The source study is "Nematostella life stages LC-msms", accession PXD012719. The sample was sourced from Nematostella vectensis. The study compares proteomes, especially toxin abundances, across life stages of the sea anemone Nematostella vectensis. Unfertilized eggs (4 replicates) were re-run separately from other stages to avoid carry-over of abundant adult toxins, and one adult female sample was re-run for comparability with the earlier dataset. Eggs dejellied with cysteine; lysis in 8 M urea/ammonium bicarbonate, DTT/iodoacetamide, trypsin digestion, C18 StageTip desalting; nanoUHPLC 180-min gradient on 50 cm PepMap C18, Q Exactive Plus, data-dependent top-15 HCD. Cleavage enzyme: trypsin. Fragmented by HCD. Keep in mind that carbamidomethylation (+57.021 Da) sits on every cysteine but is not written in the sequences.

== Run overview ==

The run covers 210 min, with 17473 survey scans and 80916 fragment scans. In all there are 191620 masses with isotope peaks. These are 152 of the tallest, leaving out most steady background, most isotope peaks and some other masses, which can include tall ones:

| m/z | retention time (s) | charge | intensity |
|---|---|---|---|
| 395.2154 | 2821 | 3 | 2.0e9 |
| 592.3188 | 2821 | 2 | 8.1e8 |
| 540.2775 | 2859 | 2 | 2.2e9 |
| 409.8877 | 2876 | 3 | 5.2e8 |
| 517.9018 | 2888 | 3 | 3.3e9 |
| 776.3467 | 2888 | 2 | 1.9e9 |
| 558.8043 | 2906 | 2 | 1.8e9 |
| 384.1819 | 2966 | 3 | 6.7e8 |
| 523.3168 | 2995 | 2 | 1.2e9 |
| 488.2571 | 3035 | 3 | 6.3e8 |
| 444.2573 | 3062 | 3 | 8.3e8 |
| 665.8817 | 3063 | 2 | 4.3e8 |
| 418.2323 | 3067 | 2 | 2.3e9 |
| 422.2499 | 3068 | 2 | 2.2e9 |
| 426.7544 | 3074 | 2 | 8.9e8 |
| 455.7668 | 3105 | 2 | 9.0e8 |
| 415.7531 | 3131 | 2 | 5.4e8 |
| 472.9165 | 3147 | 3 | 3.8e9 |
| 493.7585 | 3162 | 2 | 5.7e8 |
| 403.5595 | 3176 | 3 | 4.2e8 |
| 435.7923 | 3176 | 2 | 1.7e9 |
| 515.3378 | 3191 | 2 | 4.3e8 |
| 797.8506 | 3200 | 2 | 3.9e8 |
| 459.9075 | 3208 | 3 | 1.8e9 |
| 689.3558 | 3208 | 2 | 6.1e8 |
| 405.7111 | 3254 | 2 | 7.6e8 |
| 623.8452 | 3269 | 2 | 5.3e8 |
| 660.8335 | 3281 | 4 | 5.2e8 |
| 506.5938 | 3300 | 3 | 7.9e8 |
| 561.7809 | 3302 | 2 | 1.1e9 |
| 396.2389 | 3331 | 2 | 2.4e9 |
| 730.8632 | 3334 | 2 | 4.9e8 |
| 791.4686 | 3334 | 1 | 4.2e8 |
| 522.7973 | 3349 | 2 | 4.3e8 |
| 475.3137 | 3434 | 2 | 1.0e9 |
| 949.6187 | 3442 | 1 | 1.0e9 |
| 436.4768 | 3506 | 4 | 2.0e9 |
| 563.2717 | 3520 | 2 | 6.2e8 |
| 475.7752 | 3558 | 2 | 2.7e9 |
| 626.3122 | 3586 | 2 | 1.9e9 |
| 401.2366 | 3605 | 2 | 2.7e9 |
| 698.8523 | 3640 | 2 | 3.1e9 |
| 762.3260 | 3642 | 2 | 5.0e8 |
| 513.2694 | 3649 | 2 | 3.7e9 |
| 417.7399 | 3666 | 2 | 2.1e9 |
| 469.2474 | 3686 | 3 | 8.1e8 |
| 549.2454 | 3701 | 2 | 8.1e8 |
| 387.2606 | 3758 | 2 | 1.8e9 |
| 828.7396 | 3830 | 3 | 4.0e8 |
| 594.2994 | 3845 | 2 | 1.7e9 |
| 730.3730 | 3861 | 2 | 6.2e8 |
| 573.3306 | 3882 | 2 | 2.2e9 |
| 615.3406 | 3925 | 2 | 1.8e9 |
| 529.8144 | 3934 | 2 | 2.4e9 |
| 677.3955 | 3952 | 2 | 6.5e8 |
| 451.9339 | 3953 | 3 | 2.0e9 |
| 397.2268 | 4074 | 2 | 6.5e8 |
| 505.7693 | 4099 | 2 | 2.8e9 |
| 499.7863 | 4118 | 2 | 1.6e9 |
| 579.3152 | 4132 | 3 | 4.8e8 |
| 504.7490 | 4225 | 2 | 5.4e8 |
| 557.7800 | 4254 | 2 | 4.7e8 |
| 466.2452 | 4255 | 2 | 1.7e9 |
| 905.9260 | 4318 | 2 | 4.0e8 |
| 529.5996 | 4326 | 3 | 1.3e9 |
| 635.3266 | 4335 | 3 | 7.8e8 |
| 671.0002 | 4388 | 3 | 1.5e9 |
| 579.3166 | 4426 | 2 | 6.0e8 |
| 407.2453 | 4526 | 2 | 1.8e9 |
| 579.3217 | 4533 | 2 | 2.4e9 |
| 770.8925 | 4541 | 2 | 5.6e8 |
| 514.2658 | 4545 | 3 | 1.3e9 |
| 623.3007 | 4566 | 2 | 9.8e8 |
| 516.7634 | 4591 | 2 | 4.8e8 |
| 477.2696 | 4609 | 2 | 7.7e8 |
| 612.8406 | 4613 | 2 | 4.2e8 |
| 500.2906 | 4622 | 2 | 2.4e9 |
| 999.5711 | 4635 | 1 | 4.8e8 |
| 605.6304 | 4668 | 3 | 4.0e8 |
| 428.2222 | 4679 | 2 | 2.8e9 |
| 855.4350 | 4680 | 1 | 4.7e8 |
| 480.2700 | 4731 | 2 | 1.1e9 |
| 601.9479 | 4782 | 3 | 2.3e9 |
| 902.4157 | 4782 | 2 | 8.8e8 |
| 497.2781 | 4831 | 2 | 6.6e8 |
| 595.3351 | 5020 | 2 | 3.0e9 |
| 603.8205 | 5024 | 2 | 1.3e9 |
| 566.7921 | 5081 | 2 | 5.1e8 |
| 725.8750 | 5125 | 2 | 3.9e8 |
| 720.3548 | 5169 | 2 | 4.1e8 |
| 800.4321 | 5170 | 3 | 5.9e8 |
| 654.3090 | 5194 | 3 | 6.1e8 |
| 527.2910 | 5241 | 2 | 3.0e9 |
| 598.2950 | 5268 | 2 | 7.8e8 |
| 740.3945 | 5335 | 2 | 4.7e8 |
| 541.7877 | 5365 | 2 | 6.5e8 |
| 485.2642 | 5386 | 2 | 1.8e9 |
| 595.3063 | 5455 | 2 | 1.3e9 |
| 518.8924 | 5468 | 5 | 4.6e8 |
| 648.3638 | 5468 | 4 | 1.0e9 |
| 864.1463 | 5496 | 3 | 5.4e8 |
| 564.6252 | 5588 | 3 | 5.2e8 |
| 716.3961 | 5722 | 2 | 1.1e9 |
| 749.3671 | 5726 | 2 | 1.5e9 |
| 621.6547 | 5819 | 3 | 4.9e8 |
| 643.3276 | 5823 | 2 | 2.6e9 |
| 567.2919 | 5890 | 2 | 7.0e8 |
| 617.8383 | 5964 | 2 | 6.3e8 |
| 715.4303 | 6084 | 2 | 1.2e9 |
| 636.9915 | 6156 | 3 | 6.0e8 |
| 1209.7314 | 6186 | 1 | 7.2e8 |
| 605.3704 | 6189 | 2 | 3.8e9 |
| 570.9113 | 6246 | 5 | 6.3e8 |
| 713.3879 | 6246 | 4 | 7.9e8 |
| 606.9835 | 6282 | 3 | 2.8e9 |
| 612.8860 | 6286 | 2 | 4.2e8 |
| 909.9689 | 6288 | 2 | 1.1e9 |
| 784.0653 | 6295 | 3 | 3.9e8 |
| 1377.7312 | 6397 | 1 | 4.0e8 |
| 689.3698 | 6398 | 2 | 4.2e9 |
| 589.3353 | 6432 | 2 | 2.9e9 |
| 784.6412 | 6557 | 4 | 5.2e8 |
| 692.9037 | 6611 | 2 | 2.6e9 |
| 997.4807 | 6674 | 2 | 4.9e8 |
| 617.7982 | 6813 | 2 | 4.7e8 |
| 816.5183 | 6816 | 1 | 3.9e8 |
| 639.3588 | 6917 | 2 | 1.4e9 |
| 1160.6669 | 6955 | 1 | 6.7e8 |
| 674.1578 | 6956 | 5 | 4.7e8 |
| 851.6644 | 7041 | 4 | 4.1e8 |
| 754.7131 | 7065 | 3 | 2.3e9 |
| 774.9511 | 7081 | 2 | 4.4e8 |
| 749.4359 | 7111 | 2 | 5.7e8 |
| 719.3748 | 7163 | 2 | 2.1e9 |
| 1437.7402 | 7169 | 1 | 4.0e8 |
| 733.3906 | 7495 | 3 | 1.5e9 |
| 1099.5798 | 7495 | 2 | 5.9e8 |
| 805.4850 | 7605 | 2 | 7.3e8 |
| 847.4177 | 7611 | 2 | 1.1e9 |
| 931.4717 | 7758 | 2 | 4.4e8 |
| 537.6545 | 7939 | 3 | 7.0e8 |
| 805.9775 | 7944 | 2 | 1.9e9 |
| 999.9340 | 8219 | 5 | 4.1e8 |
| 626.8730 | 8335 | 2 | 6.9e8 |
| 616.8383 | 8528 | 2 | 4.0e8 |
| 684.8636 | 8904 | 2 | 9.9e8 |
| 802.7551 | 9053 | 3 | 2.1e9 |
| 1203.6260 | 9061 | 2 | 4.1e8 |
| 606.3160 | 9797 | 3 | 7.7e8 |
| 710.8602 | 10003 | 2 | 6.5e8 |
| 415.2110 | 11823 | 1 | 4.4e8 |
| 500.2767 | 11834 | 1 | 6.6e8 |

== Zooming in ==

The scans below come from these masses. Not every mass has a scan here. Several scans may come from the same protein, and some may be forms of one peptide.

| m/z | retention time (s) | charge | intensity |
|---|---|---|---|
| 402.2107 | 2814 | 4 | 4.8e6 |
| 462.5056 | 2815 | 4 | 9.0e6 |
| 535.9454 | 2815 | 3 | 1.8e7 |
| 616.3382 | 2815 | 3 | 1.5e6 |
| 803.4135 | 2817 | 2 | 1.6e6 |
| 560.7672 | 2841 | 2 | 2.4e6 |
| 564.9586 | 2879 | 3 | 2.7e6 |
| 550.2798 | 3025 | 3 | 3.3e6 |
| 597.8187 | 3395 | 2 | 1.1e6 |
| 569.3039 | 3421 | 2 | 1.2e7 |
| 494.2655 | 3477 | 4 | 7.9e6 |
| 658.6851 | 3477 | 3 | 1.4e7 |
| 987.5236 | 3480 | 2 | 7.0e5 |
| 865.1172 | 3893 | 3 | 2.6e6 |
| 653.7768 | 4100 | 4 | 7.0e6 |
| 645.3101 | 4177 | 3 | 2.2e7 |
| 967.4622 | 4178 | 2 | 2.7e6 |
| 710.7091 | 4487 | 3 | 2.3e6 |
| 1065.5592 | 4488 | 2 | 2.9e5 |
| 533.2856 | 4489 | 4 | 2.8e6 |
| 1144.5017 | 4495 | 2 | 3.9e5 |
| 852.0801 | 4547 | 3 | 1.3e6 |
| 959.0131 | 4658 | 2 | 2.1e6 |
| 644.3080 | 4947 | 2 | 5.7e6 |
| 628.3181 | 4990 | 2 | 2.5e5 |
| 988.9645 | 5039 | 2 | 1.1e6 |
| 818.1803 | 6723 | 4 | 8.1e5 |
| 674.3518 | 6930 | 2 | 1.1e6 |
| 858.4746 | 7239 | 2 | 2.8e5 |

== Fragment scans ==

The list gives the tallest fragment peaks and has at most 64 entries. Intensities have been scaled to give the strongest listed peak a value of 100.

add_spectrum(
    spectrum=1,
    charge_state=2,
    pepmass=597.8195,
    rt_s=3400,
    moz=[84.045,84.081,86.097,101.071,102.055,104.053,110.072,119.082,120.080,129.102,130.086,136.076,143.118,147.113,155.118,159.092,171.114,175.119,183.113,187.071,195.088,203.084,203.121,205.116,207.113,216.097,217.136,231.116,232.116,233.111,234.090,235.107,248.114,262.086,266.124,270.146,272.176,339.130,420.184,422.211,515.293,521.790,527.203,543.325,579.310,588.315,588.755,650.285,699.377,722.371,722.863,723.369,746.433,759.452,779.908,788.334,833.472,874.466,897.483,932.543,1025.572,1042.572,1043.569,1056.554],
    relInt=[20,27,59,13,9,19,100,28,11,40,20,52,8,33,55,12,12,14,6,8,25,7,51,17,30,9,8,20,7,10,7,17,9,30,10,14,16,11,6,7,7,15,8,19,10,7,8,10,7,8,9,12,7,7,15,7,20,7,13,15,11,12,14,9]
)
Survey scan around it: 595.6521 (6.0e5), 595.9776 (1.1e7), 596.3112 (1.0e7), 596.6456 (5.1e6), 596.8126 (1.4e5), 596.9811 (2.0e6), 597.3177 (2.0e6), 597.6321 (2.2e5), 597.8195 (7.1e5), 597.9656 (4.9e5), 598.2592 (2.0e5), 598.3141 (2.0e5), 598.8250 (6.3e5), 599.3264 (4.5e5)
Marked peaks: y1 +K at 147.113, y10 at 1056.554, b2 +HG at 195.088, b3 +A at 266.124, y1-H2O at 129.102, y1-NH3 at 130.086, b3-H2O at 248.114, b6-H2O at 579.310, b8-H2O^2 at 422.211, p-H2O^2 at 588.315, imm K-NH3 at 84.081, imm L/I at 86.097, imm H at 110.072, imm F at 120.080, imm Y at 136.076
Suggested sequence: HGAALFYTSVK picked at isotope +1
How sure: tentative, 50%
Competing matches: n/a
Protein: Dynein light intermediate chain (NEMVEDRAFT_v1g40628, A7RRH9), if the peptide is right

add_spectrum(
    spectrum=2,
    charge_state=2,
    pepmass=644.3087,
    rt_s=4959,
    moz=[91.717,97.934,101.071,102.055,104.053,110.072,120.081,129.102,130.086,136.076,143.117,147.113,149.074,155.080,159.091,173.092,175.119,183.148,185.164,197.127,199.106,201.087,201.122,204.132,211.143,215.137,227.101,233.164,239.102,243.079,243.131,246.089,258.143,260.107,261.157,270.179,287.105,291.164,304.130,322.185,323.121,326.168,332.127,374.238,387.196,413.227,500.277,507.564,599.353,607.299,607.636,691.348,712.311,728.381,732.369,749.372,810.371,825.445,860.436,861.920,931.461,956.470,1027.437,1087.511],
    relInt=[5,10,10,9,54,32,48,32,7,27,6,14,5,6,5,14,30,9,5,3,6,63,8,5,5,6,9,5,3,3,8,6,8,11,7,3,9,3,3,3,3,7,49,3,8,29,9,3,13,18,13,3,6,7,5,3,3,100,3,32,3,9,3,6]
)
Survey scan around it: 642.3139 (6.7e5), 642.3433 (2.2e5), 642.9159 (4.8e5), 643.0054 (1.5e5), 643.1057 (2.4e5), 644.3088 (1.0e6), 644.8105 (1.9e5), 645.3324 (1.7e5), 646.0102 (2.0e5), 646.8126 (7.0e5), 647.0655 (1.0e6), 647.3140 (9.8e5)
Marked peaks: y1 +R at 175.119, y3 +PD at 387.196, y4 +L at 500.277, y5 +V at 599.353, y6 +E at 728.381, y7 +P at 825.445, y7^2 at 413.227, y8 +M at 956.470, y9 +M at 1087.511, b2 +AE at 201.087, b3 +M at 332.127, a2 at 173.092, a3 at 304.130, int(LP-CO) at 183.148, int(PE-CO) at 199.106, int(LP) at 211.143, int(PE) at 227.101, int(PEV) at 326.168, imm E at 102.055, imm M at 104.053
Suggested sequence: AEMMPEVLPDR
How sure: confident, 99%
Competing matches: n/a
Protein: Thypedin (NEMVEDRAFT_v1g238389, A7RHW3)

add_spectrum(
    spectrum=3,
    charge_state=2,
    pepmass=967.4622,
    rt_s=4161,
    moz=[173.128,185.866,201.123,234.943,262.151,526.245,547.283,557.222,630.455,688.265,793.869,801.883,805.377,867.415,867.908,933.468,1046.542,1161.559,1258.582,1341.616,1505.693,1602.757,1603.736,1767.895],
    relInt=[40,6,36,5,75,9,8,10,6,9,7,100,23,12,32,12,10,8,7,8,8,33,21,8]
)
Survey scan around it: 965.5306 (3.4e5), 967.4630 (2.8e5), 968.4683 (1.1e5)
Marked peaks: y2 +SR at 262.151, y5 +AVD at 547.283, y7 +EE at 805.377, y8 +K at 933.468, y9 +I at 1046.542, y10 +D at 1161.559, y13 +SQE at 1505.693, y14 +P at 1602.757, y14^2 at 801.883, y15^2 +M at 867.415, b2 +SI at 201.123, b11 at 1258.582, a2 at 173.128, int(PSQED) at 557.222
Suggested sequence: SIMPSQEDIKEEAVDSR
How sure: confident, 99%
Competing matches: n/a
Protein: Thypedin (NEMVEDRAFT_v1g238389, A7RHW3)

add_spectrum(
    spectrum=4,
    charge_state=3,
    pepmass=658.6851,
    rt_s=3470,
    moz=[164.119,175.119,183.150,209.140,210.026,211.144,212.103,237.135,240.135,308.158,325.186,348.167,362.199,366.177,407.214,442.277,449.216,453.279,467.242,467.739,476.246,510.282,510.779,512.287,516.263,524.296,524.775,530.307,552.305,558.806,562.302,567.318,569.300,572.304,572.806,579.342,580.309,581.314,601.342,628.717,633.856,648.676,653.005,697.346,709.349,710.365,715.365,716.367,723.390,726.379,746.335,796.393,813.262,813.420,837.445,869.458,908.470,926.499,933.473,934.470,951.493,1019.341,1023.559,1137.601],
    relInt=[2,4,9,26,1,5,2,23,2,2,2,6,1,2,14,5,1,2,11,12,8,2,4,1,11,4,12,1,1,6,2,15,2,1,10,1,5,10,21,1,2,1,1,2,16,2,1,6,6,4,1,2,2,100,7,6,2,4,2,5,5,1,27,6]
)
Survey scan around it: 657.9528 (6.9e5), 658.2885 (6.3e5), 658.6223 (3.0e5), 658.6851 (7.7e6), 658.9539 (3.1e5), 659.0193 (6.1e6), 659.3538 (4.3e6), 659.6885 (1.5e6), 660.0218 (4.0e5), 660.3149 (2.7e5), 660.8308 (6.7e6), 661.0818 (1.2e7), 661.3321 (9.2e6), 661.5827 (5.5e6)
Marked peaks: y1 +R at 175.119, y4 +QNI at 530.307, y5 +A at 601.342, y6 +D at 716.367, y7 +P at 813.420, y7^2 at 407.214, y8 +L at 926.499, y9 +P at 1023.559, y9^2 at 512.287, y10 +N at 1137.601, y10^2 at 569.300, y15^2 at 869.458, b2 +HV at 237.135, b3 +E at 366.177, b5 +TL at 580.309, b6 +E at 709.349, b7 +K at 837.445, b8 +N at 951.493, b8^2 at 476.246, b9^2 +P at 524.775, b10^2 +L at 581.314, y7-NH3 at 796.393, b3-H2O at 348.167, b4-H2O at 449.216, b5-H2O at 562.302, b8-H2O at 933.473, b8-NH3 at 934.470, b8-H2O^2 at 467.242, b8-NH3^2 at 467.739, b9-NH3^2 at 516.263, b10-NH3^2 at 572.806, a2 at 209.140, p-NH3^3 at 653.005, int(PL-CO) at 183.150, int(PL) at 211.144, int(NP) at 212.103, int(NPL) at 325.186, int(KNPL) at 453.279
Suggested sequence: HVETLEKNPLPDAQNIR
How sure: confident, 99%
Competing matches: n/a
Protein: Thypedin (NEMVEDRAFT_v1g238389, A7RHW3)

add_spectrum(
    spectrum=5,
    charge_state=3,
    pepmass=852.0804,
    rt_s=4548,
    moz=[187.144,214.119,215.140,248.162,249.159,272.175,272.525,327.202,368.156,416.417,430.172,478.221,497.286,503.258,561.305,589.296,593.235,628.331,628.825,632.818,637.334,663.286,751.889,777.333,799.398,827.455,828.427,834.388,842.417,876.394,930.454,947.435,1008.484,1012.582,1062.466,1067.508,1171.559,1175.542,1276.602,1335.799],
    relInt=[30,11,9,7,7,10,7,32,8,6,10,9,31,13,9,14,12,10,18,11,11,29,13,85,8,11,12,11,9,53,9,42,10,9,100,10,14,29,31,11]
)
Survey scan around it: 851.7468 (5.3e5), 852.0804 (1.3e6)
Marked peaks: none
Suggested sequence: no peptide assigned

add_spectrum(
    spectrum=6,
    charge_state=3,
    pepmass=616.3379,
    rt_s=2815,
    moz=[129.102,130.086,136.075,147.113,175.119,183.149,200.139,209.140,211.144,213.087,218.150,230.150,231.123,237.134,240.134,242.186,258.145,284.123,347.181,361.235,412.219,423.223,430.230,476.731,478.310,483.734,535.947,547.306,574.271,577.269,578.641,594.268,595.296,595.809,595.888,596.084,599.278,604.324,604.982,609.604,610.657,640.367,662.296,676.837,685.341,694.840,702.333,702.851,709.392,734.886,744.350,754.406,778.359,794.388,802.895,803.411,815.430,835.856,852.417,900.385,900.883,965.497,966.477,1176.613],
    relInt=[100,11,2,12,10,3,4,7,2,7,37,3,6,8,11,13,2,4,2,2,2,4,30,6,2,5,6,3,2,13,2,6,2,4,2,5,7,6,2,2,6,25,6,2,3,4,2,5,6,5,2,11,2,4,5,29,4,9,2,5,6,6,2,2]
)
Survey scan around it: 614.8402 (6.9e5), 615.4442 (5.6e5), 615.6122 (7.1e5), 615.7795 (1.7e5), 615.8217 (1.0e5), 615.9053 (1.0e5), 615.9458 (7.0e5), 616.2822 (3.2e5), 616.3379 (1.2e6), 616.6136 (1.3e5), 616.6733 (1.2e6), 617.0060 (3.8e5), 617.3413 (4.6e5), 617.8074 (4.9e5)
Marked peaks: y1 +K at 147.113, y2 +A at 218.150, y4 +PD at 430.230, y6 +PL at 640.367, y7 +N at 754.406, y12^2 at 685.341, y13^2 +V at 734.886, y14^2 +H at 803.411, y14^3 at 535.947, y15^3 +K at 578.641, b2 +LK at 242.186, b4 +HV at 478.310, b8 at 965.497, b9^2 +K at 547.306, b10^2 +N at 604.324, b12^2 +PL at 709.392, b14^2 +PD at 815.430, y1-H2O at 129.102, y1-NH3 at 130.086, y2-H2O at 200.139, y4-H2O at 412.219, y12-NH3^2 at 676.837, b3-H2O at 361.235, b10-NH3^2 at 595.809, p-NH3^3 at 610.657, int(PL-CO) at 183.149, int(HV-CO) at 209.140, int(PL) at 211.144, int(PD) at 213.087, int(EK-CO) at 230.150, int(HV) at 237.134, int(EK-H2O) at 240.134, int(EK) at 258.145, int(PDA) at 284.123, int(PLPD) at 423.223
Suggested sequence: LKHVQTEEKNPLPDAK
How sure: confident, 99%
Competing matches: n/a
Protein: Thypedin (NEMVEDRAFT_v1g238389, A7RHW3)

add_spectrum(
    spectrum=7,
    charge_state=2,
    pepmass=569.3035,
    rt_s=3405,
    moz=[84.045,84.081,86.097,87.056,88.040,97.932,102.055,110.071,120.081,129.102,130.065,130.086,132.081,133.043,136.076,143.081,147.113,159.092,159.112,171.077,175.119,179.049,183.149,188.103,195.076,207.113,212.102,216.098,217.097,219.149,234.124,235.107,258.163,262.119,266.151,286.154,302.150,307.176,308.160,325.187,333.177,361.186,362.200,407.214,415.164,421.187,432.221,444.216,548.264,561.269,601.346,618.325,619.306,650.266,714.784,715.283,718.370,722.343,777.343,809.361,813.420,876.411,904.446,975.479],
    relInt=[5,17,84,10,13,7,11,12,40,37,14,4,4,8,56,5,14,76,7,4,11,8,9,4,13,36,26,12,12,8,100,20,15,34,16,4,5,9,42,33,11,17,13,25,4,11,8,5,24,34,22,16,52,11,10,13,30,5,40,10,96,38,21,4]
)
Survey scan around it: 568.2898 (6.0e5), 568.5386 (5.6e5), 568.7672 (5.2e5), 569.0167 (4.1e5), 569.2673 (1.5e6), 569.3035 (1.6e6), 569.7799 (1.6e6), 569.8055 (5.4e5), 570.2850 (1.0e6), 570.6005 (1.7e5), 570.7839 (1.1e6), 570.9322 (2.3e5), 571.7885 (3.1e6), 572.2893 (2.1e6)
Compared with scan 4, this peptide measures about 836.44 Da lighter. Shared peaks include that scan's y1, y5, y7 and y7^2.
Marked peaks: y1 +R at 175.119, y5 at 601.346, y7 +PD at 813.420, y7^2 at 407.214, b2 +NP at 212.102, b3 +L at 325.187, b2-NH3 at 195.076, b3-H2O at 307.176, b3-NH3 at 308.160, a1 at 87.056, imm Q-NH3 at 84.045, imm L/I at 86.097, imm D at 88.040
Suggested sequence: NPLPDAQNIR
How sure: fairly confident, 90%
Competing matches: n/a
Protein: Thypedin (NEMVEDRAFT_v1g238389, A7RHW3)

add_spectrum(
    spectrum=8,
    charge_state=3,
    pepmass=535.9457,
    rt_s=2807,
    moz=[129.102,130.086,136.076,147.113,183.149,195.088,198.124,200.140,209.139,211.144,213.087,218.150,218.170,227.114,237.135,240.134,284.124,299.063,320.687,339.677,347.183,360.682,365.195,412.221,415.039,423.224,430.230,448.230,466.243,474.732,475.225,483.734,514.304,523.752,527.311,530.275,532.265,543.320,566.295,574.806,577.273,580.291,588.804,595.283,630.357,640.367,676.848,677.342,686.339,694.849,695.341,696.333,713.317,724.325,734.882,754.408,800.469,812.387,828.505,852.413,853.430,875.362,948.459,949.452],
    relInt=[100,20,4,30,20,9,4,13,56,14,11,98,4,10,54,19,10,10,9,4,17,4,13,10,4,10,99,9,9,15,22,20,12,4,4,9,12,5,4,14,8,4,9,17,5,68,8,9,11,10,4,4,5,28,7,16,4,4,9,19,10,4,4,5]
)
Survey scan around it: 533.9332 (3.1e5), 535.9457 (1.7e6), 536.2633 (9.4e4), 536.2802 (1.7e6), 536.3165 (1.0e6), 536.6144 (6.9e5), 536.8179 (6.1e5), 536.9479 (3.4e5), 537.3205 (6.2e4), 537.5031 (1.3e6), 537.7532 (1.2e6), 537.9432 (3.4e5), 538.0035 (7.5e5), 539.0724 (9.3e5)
Compared with scan 6, this peptide measures about 241.18 Da lighter. Recurring here: that scan's y1, y2, y4, y6, y7 and y13^2. Shifted by that mass, divided by the ion's charge: that scan's b4 to 237.135 (b2 here), b8 to 724.325 (b6 here), b10^2 to 483.734 (b8^2 here), b12^2 to 588.804 (b10^2 here), b14^2 to 694.849 (b12^2 here).
Marked peaks: y1 +K at 147.113, y2 +A at 218.150, y4 +PD at 430.230, y5 +L at 543.320, y6 +P at 640.367, y6^2 at 320.687, y7 +N at 754.408, y13^2 at 734.882, b2 +HV at 237.135, b3 +Q at 365.195, b4 +T at 466.243, b5 +E at 595.283, b6 +E at 724.325, b7 +K at 852.413, b8^2 +N at 483.734, b9^2 +P at 532.265, b10^2 +L at 588.804, b12^2 +PD at 694.849, y1-H2O at 129.102, y1-NH3 at 130.086, y2-H2O at 200.140, y4-H2O at 412.221, b3-H2O at 347.183, b4-H2O at 448.230, b5-H2O at 577.273, b8-H2O at 948.459, b8-H2O^2 at 474.732, b8-NH3^2 at 475.225, b9-NH3^2 at 523.752, b10-NH3^2 at 580.291, a2 at 209.139, a6 at 696.333, p-NH3^3 at 530.275, int(PL-CO) at 183.149, int(PL) at 211.144, int(PD) at 213.087, int(PDA) at 284.124, int(PLPD) at 423.224
Suggested sequence: HVQTEEKNPLPDAK
How sure: confident, 99%
Competing matches: n/a
Protein: Thypedin (NEMVEDRAFT_v1g238389, A7RHW3)

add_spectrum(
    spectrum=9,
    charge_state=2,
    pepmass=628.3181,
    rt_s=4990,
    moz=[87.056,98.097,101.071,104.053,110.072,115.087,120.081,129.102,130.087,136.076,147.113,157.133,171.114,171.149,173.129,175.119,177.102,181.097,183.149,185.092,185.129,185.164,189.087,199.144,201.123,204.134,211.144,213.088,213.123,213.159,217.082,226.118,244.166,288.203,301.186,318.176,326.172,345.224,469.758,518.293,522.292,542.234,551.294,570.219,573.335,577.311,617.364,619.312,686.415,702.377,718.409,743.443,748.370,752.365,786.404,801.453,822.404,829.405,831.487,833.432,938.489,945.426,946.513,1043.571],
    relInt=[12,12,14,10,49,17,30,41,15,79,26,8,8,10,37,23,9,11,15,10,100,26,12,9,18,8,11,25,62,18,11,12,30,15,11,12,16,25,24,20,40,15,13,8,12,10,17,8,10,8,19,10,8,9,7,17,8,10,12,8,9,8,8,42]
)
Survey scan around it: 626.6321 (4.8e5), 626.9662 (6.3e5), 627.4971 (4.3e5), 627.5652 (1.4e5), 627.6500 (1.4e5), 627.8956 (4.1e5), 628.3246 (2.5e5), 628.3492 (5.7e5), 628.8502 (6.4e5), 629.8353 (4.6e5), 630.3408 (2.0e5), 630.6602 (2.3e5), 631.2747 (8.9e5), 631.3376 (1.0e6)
Marked peaks: y1 +R at 175.119, y2 +L at 288.203, y3 +G at 345.224, y5 +LD at 573.335, y6 +L at 686.415, y7 +D at 801.453, y8 +H at 938.489, y8^2 at 469.758, b2 +DT at 217.082, b5 +THD at 570.219, a2 at 189.087, p-H2O^2 at 619.312, imm H at 110.072
Suggested sequence: DTTHDLLDGLR
How sure: confident, 99%
Competing matches: n/a
Protein: Uncharacterized protein (NEMVEDRAFT_v1g248321, A7T095)

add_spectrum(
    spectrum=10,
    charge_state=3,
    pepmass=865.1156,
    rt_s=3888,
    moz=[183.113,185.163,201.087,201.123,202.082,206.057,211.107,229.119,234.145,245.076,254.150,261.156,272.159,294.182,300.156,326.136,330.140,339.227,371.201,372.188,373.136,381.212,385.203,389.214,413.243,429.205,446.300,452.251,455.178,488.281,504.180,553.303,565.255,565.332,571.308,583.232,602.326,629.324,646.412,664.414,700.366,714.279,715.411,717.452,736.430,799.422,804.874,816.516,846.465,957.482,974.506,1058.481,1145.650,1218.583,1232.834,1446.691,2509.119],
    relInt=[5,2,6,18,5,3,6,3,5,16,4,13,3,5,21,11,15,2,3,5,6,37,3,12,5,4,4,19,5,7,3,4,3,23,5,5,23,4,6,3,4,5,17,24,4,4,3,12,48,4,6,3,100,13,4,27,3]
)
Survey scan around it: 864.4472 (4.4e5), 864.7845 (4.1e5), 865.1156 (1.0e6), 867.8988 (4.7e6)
Marked peaks: none
Suggested sequence: unassigned

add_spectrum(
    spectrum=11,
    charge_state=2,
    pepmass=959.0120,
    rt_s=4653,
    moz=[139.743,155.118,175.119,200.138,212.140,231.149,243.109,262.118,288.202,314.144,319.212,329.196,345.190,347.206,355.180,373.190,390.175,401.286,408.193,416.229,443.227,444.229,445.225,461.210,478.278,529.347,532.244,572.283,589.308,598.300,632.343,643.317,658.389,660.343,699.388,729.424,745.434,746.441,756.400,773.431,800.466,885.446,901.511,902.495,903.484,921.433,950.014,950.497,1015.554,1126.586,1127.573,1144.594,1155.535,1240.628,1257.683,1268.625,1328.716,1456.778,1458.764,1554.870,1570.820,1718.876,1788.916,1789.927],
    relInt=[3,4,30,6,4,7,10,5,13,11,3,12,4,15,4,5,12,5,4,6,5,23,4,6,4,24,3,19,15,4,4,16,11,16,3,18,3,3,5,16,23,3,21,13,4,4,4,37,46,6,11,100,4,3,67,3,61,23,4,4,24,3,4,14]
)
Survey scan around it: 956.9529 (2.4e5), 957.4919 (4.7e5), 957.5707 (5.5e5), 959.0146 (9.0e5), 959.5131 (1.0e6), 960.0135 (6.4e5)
Marked peaks: none
Suggested sequence: none found

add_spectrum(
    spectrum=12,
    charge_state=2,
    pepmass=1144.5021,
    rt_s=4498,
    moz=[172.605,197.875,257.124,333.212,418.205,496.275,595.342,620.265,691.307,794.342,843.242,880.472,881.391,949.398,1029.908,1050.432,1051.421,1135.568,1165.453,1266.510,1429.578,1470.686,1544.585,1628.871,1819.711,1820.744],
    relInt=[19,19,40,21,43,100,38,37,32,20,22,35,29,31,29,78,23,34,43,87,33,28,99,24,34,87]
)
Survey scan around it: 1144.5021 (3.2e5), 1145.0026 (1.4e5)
Marked peaks: y3 +ENR at 418.205, y5 +SD at 620.265, y6 +A at 691.307, y8 +EE at 949.398, y9 +T at 1050.432, y10 +D at 1165.453, y11 +T at 1266.510, y12 +Y at 1429.578, y13 +D at 1544.585, y15 +FQ at 1819.711, y17-NH3^2 at 1029.908, int(QQ) at 257.124
Suggested sequence: IVQQFQDYTDTEEASDENR
How sure: confident, 99%
Competing matches: n/a
Protein: Dynein light intermediate chain (NEMVEDRAFT_v1g40628, A7RRH9)

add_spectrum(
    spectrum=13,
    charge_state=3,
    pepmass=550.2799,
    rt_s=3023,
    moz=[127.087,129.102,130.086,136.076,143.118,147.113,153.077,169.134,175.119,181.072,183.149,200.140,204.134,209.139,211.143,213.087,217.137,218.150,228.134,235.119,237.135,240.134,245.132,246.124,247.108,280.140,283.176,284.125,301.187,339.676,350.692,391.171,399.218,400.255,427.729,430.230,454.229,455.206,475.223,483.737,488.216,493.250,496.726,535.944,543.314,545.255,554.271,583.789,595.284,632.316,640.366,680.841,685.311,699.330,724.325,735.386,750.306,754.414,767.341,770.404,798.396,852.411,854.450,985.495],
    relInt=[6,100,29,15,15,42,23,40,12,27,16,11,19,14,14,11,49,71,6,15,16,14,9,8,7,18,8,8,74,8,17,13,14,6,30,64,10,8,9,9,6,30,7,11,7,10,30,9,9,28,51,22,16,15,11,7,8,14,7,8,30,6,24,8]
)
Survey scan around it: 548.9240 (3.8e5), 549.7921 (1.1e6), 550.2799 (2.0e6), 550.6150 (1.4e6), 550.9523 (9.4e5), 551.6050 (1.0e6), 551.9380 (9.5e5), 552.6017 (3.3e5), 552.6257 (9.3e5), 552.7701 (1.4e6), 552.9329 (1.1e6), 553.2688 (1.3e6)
Marked peaks: none
Suggested sequence: no confident match

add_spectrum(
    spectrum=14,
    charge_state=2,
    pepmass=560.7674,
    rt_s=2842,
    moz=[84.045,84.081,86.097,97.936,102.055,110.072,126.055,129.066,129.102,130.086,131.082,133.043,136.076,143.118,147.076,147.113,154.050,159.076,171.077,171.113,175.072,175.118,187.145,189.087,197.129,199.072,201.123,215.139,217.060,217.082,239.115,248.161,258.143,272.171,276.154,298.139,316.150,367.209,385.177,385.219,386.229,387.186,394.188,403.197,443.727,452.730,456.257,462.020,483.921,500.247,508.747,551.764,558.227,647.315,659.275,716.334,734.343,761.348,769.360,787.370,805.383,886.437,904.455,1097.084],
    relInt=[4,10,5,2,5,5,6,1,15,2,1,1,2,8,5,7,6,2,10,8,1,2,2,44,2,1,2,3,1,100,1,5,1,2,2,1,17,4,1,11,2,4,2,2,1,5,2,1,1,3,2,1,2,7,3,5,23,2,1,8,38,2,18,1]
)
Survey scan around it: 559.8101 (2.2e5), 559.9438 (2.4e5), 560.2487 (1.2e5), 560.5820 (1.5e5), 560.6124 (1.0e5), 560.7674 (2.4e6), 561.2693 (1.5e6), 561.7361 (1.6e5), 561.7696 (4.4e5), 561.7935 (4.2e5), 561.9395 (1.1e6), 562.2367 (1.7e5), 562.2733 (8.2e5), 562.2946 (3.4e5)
Marked peaks: y1 +K at 147.113, y2 +T at 248.161, y3 +H at 385.219, y4 +D at 500.247, y5 +F at 647.315, y6 +S at 734.343, y7 +A at 805.383, y7^2 at 403.197, y8 +V at 904.455, y8^2 at 452.730, b2 +SE at 217.082, b3 +V at 316.150, b4 +A at 387.186, y1-H2O at 129.102, y1-NH3 at 130.086, y3-H2O at 367.209, y6-H2O at 716.334, y7-H2O at 787.370, y7-H2O^2 at 394.188, y8-H2O at 886.437, y8-H2O^2 at 443.727, b2-H2O at 199.072, b3-H2O at 298.139, a2 at 189.087, p-H2O^2 at 551.764, int(AS-CO) at 131.082, int(VA-CO) at 143.118, int(AS) at 159.076, int(VA) at 171.113, int(HT) at 239.115, int(VAS) at 258.143, imm E-H2O at 84.045, imm K-NH3 at 84.081, imm E at 102.055, imm H at 110.072
Suggested sequence: SEVASFDHTK
How sure: confident, 99%
Competing matches: n/a
Protein: Thypedin (NEMVEDRAFT_v1g238389, A7RHW3)

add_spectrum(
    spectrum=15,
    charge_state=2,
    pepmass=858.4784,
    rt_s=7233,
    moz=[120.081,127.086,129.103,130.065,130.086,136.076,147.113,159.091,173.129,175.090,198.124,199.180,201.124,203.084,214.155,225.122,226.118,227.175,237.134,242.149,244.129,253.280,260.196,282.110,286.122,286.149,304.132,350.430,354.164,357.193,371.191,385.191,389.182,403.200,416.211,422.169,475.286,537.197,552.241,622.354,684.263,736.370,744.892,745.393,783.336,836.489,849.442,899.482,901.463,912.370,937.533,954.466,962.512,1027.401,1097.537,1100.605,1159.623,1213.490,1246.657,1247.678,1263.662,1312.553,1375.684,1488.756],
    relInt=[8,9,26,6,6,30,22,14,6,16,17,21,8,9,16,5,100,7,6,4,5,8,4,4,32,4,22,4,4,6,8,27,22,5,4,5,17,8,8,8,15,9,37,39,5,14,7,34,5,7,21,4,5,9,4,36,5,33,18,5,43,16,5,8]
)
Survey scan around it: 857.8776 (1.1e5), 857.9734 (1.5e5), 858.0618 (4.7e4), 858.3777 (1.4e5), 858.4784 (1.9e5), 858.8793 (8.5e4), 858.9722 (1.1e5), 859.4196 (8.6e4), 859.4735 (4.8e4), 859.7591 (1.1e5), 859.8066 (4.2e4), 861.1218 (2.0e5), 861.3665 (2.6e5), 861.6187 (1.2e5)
Marked peaks: y1 +K at 147.113, y2 +I at 260.196, y4 +TN at 475.286, y5 +F at 622.354, y7 +TL at 836.489, y8 +T at 937.533, y9 +Y at 1100.605, y10 +Y at 1263.662, y12^2 +PQ at 744.892, b2 +LL at 227.175, y1-H2O at 129.103, y1-NH3 at 130.086, y12-NH3^2 at 736.370, a2 at 199.180, int(PQY) at 389.182, int(PQYY) at 552.241, imm F at 120.081, imm Y at 136.076, y12^2 13C at 745.393
Suggested sequence: LLPQYYTTLFTNIK picked at isotope +1
How sure: confident, 99%
Competing matches: n/a
Protein: Uncharacterized protein (NEMVEDRAFT_v1g248321, A7T095)

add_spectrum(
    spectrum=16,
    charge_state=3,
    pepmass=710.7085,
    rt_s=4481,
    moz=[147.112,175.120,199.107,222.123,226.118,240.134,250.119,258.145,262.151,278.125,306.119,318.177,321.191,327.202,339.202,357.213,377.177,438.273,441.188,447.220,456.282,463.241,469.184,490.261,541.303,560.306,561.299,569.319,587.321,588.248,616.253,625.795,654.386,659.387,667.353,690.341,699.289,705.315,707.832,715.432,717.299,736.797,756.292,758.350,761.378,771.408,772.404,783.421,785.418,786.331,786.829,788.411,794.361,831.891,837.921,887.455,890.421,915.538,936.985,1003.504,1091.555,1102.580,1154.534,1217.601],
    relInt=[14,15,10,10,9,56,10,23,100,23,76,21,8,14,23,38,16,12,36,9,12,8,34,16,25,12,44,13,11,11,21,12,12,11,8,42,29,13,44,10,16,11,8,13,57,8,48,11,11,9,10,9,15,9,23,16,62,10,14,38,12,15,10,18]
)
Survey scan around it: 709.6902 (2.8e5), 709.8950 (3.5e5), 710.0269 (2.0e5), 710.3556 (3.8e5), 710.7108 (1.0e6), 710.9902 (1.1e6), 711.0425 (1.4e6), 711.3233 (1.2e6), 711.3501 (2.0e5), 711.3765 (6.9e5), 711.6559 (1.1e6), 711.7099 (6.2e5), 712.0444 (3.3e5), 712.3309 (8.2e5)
Marked peaks: y1 +R at 175.120, y2 +S at 262.151, y3 +D at 377.177, y4 +I at 490.261, y5 +A at 561.299, y6 +E at 690.341, y7 +A at 761.378, y8 +E at 890.421, y9 +I at 1003.504, y10 +V at 1102.580, y11 +D at 1217.601, y14^2 +PTK at 772.404, y15^2 +M at 837.921, y16^2 +V at 887.455, y17^2 +V at 936.985, b2 +EK at 258.145, b3 +V at 357.213, b4 +V at 456.282, b5 +M at 587.321, b7 +PT at 785.418, b2-H2O at 240.134, b3-H2O at 339.202, b4-H2O at 438.273, b6-NH3 at 667.353, int(PT) at 199.107, int(PTK) at 327.202, int(PTKDVI) at 654.386
Suggested sequence: EKVVMPTKDVIEAEAIDSR
How sure: confident, 99%
Competing matches: n/a
Protein: Thypedin (NEMVEDRAFT_v1g238389, A7RHW3)

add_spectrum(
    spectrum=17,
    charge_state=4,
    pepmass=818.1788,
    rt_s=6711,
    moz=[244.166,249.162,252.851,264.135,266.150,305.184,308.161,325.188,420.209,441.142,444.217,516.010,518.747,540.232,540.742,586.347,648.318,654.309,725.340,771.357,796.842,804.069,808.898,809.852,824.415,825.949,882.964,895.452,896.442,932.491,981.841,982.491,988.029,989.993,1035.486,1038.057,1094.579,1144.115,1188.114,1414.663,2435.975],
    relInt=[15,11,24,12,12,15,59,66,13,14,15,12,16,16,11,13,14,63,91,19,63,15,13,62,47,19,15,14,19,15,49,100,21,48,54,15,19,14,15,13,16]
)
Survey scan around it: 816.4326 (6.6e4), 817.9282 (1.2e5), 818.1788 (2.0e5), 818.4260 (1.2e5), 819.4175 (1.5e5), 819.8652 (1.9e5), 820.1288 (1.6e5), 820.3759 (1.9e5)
Marked peaks: y3 +ASK at 305.184, y4 +D at 420.209, y6 +SF at 654.309, y7 +A at 725.340, y8 +V at 824.415, y9 +A at 895.452, y10 +S at 982.491, y28^3 at 981.841, b3 +NPL at 325.188, b18^2 at 988.029, b3-NH3 at 308.161
Suggested sequence: NPLPSAAVLKEEMRPEVLPDVSAVASFDASK picked at isotope +2
How sure: fairly confident, 85%
Competing matches: n/a
Protein: Thypedin (NEMVEDRAFT_v1g238389, A7RHW3)

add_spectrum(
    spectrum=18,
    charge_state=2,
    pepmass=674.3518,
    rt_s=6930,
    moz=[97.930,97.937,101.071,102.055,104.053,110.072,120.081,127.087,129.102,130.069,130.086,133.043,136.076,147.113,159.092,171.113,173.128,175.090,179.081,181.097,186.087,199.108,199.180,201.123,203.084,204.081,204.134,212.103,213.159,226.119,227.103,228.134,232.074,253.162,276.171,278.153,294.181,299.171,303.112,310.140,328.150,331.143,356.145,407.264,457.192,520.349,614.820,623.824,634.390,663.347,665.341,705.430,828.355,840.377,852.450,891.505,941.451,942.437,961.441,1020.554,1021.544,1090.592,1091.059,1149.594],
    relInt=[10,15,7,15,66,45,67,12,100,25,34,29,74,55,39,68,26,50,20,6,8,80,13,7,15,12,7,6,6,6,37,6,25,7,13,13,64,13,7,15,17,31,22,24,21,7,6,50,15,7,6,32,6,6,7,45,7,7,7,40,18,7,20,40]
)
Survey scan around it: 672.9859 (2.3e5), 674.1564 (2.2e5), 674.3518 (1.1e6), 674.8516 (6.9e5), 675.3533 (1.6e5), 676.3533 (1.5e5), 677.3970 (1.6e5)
Marked peaks: y1 +K at 147.113, y2 +F at 294.181, y3 +I at 407.264, y4 +I at 520.349, y5 +N at 634.390, y6 +A at 705.430, y7 +W at 891.505, y8 +E at 1020.554, y9 +E at 1149.594, y10^2 +P at 623.824, b2 +TP at 199.108, b3 +E at 328.150, b4 +E at 457.192, b7 +WAN at 828.355, y1-H2O at 129.102, y1-NH3 at 130.086, y2-H2O at 276.171, y10-H2O^2 at 614.820, b2-H2O at 181.097, b3-H2O at 310.140, a2 at 171.113, p-H2O^2 at 665.341, int(AN) at 186.087, int(PE) at 227.103, int(NI) at 228.134, int(ANI) at 299.171, int(PEE) at 356.145, imm E at 102.055, imm F at 120.081, imm W at 159.092
Suggested sequence: TPEEWANIIFK
How sure: confident, 99%
Competing matches: n/a
Protein: Vacuolar protein-sorting-associated protein 25 (NEMVEDRAFT_v1g161954, A7RRM9)

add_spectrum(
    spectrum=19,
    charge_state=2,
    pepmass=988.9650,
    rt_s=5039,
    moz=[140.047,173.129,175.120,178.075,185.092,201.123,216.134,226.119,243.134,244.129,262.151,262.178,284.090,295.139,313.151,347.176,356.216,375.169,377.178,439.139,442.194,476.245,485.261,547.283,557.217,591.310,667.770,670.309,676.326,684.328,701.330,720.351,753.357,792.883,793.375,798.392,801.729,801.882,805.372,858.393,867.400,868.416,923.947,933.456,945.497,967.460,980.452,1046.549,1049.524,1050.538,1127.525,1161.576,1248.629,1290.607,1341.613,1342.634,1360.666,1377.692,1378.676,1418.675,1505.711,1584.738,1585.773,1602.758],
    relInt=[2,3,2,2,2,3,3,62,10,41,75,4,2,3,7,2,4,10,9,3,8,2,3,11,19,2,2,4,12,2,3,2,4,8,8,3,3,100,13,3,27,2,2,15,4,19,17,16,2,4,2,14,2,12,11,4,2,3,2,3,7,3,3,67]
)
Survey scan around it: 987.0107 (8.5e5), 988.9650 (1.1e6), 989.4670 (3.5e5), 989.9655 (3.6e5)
Compared with scan 3, this peptide measures about 43.01 Da heavier. Recurring here: that scan's y7, y8, y9, y10, y13, y14, y14^2 and y15^2. Moved by the same mass: scan 3's b2 to 244.129.
Marked peaks: y1 +R at 175.120, y2 +S at 262.151, y3 +D at 377.178, y4 +V at 476.245, y5 +A at 547.283, y6 +E at 676.326, y7 +E at 805.372, y8 +K at 933.456, y9 +I at 1046.549, y10 +D at 1161.576, y11 +E at 1290.607, y12 +Q at 1418.675, y13 +S at 1505.711, y13^2 at 753.357, y14 +P at 1602.758, y14^2 at 801.882, y15^2 +M at 867.400, y16^2 +I at 923.947, b2 +[+43.0058]-SI at 244.129, b3 +M at 375.169, b15^2 at 858.393, y12-NH3^2 at 701.330, y14-H2O at 1584.738, y14-H2O^2 at 792.883, y14-NH3^2 at 793.375, b2-H2O at 226.119, a2 at 216.134, a3 at 347.176, p-NH3^2 at 980.452, int(PS) at 185.092, int(PSQ-H2O) at 295.139, int(PSQ) at 313.151, int(PSQE) at 442.194, int(PSQED) at 557.217, int(PSQEDI) at 670.309
Suggested sequence: [+43.0058]-SIMPSQEDIKEEAVDSR
How sure: fairly confident, 90%
Competing matches: n/a
Protein: Thypedin (NEMVEDRAFT_v1g238389, A7RHW3)

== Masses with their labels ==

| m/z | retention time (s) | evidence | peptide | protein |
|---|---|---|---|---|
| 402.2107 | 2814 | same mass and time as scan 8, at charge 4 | HVQTEEKNPLPDAK | Thypedin (A7RHW3) |
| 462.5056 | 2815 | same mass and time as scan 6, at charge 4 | LKHVQTEEKNPLPDAK | Thypedin (A7RHW3) |
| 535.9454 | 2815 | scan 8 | HVQTEEKNPLPDAK | Thypedin (A7RHW3) |
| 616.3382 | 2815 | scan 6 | LKHVQTEEKNPLPDAK | Thypedin (A7RHW3) |
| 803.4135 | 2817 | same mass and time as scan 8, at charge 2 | HVQTEEKNPLPDAK | Thypedin (A7RHW3) |
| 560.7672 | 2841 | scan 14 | SEVASFDHTK | Thypedin (A7RHW3) |
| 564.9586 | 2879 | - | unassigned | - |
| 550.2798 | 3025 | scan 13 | unassigned | - |
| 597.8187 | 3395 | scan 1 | HGAALFYTSVK picked at isotope +1 (only a guess) | Dynein light intermediate chain (A7RRH9), if the peptide is right |
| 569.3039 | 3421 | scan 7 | NPLPDAQNIR | Thypedin (A7RHW3) |
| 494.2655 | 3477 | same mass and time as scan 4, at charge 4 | HVETLEKNPLPDAQNIR | Thypedin (A7RHW3) |
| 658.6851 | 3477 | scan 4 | HVETLEKNPLPDAQNIR | Thypedin (A7RHW3) |
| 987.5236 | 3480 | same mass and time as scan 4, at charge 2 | HVETLEKNPLPDAQNIR | Thypedin (A7RHW3) |
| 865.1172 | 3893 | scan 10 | unassigned | - |
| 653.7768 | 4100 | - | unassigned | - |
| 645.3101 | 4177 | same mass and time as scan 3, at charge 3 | SIMPSQEDIKEEAVDSR | Thypedin (A7RHW3) |
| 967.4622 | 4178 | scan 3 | SIMPSQEDIKEEAVDSR | Thypedin (A7RHW3) |
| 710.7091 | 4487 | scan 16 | EKVVMPTKDVIEAEAIDSR | Thypedin (A7RHW3) |
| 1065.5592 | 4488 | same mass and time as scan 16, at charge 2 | EKVVMPTKDVIEAEAIDSR | Thypedin (A7RHW3) |
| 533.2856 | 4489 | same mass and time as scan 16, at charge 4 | EKVVMPTKDVIEAEAIDSR | Thypedin (A7RHW3) |
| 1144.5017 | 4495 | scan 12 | IVQQFQDYTDTEEASDENR | Dynein light intermediate chain (A7RRH9) |
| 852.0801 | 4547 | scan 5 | unassigned | - |
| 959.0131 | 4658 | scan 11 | unassigned | - |
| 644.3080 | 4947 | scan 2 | AEMMPEVLPDR | Thypedin (A7RHW3) |
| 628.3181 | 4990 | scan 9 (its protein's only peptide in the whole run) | DTTHDLLDGLR | Uncharacterized protein (A7T095) (rests on one peptide) |
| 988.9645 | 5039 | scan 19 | [+43.0058]-SIMPSQEDIKEEAVDSR | Thypedin (A7RHW3) |
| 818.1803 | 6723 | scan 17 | NPLPSAAVLKEEMRPEVLPDVSAVASFDASK picked at isotope +2 | Thypedin (A7RHW3) |
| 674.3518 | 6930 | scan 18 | TPEEWANIIFK | Vacuolar protein-sorting-associated protein 25 (A7RRM9) |
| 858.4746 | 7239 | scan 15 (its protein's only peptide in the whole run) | LLPQYYTTLFTNIK picked at isotope +1 | Uncharacterized protein (A7T095) (rests on one peptide) |

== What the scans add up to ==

- Scans 2, 3, 4, 6, 7, 8, 14, 16, 17 and 19: 9 peptides of Thypedin (NEMVEDRAFT_v1g238389, A7RHW3). These scans cover residues 99-126, 144-162, 203-212, 222-238, 258-288 and 325-340 of its 348 residues.
- Scans 9 and 15: 2 peptides of Uncharacterized protein (NEMVEDRAFT_v1g248321, A7T095). These scans cover residues 406-416 and 718-731 of its 1012 residues.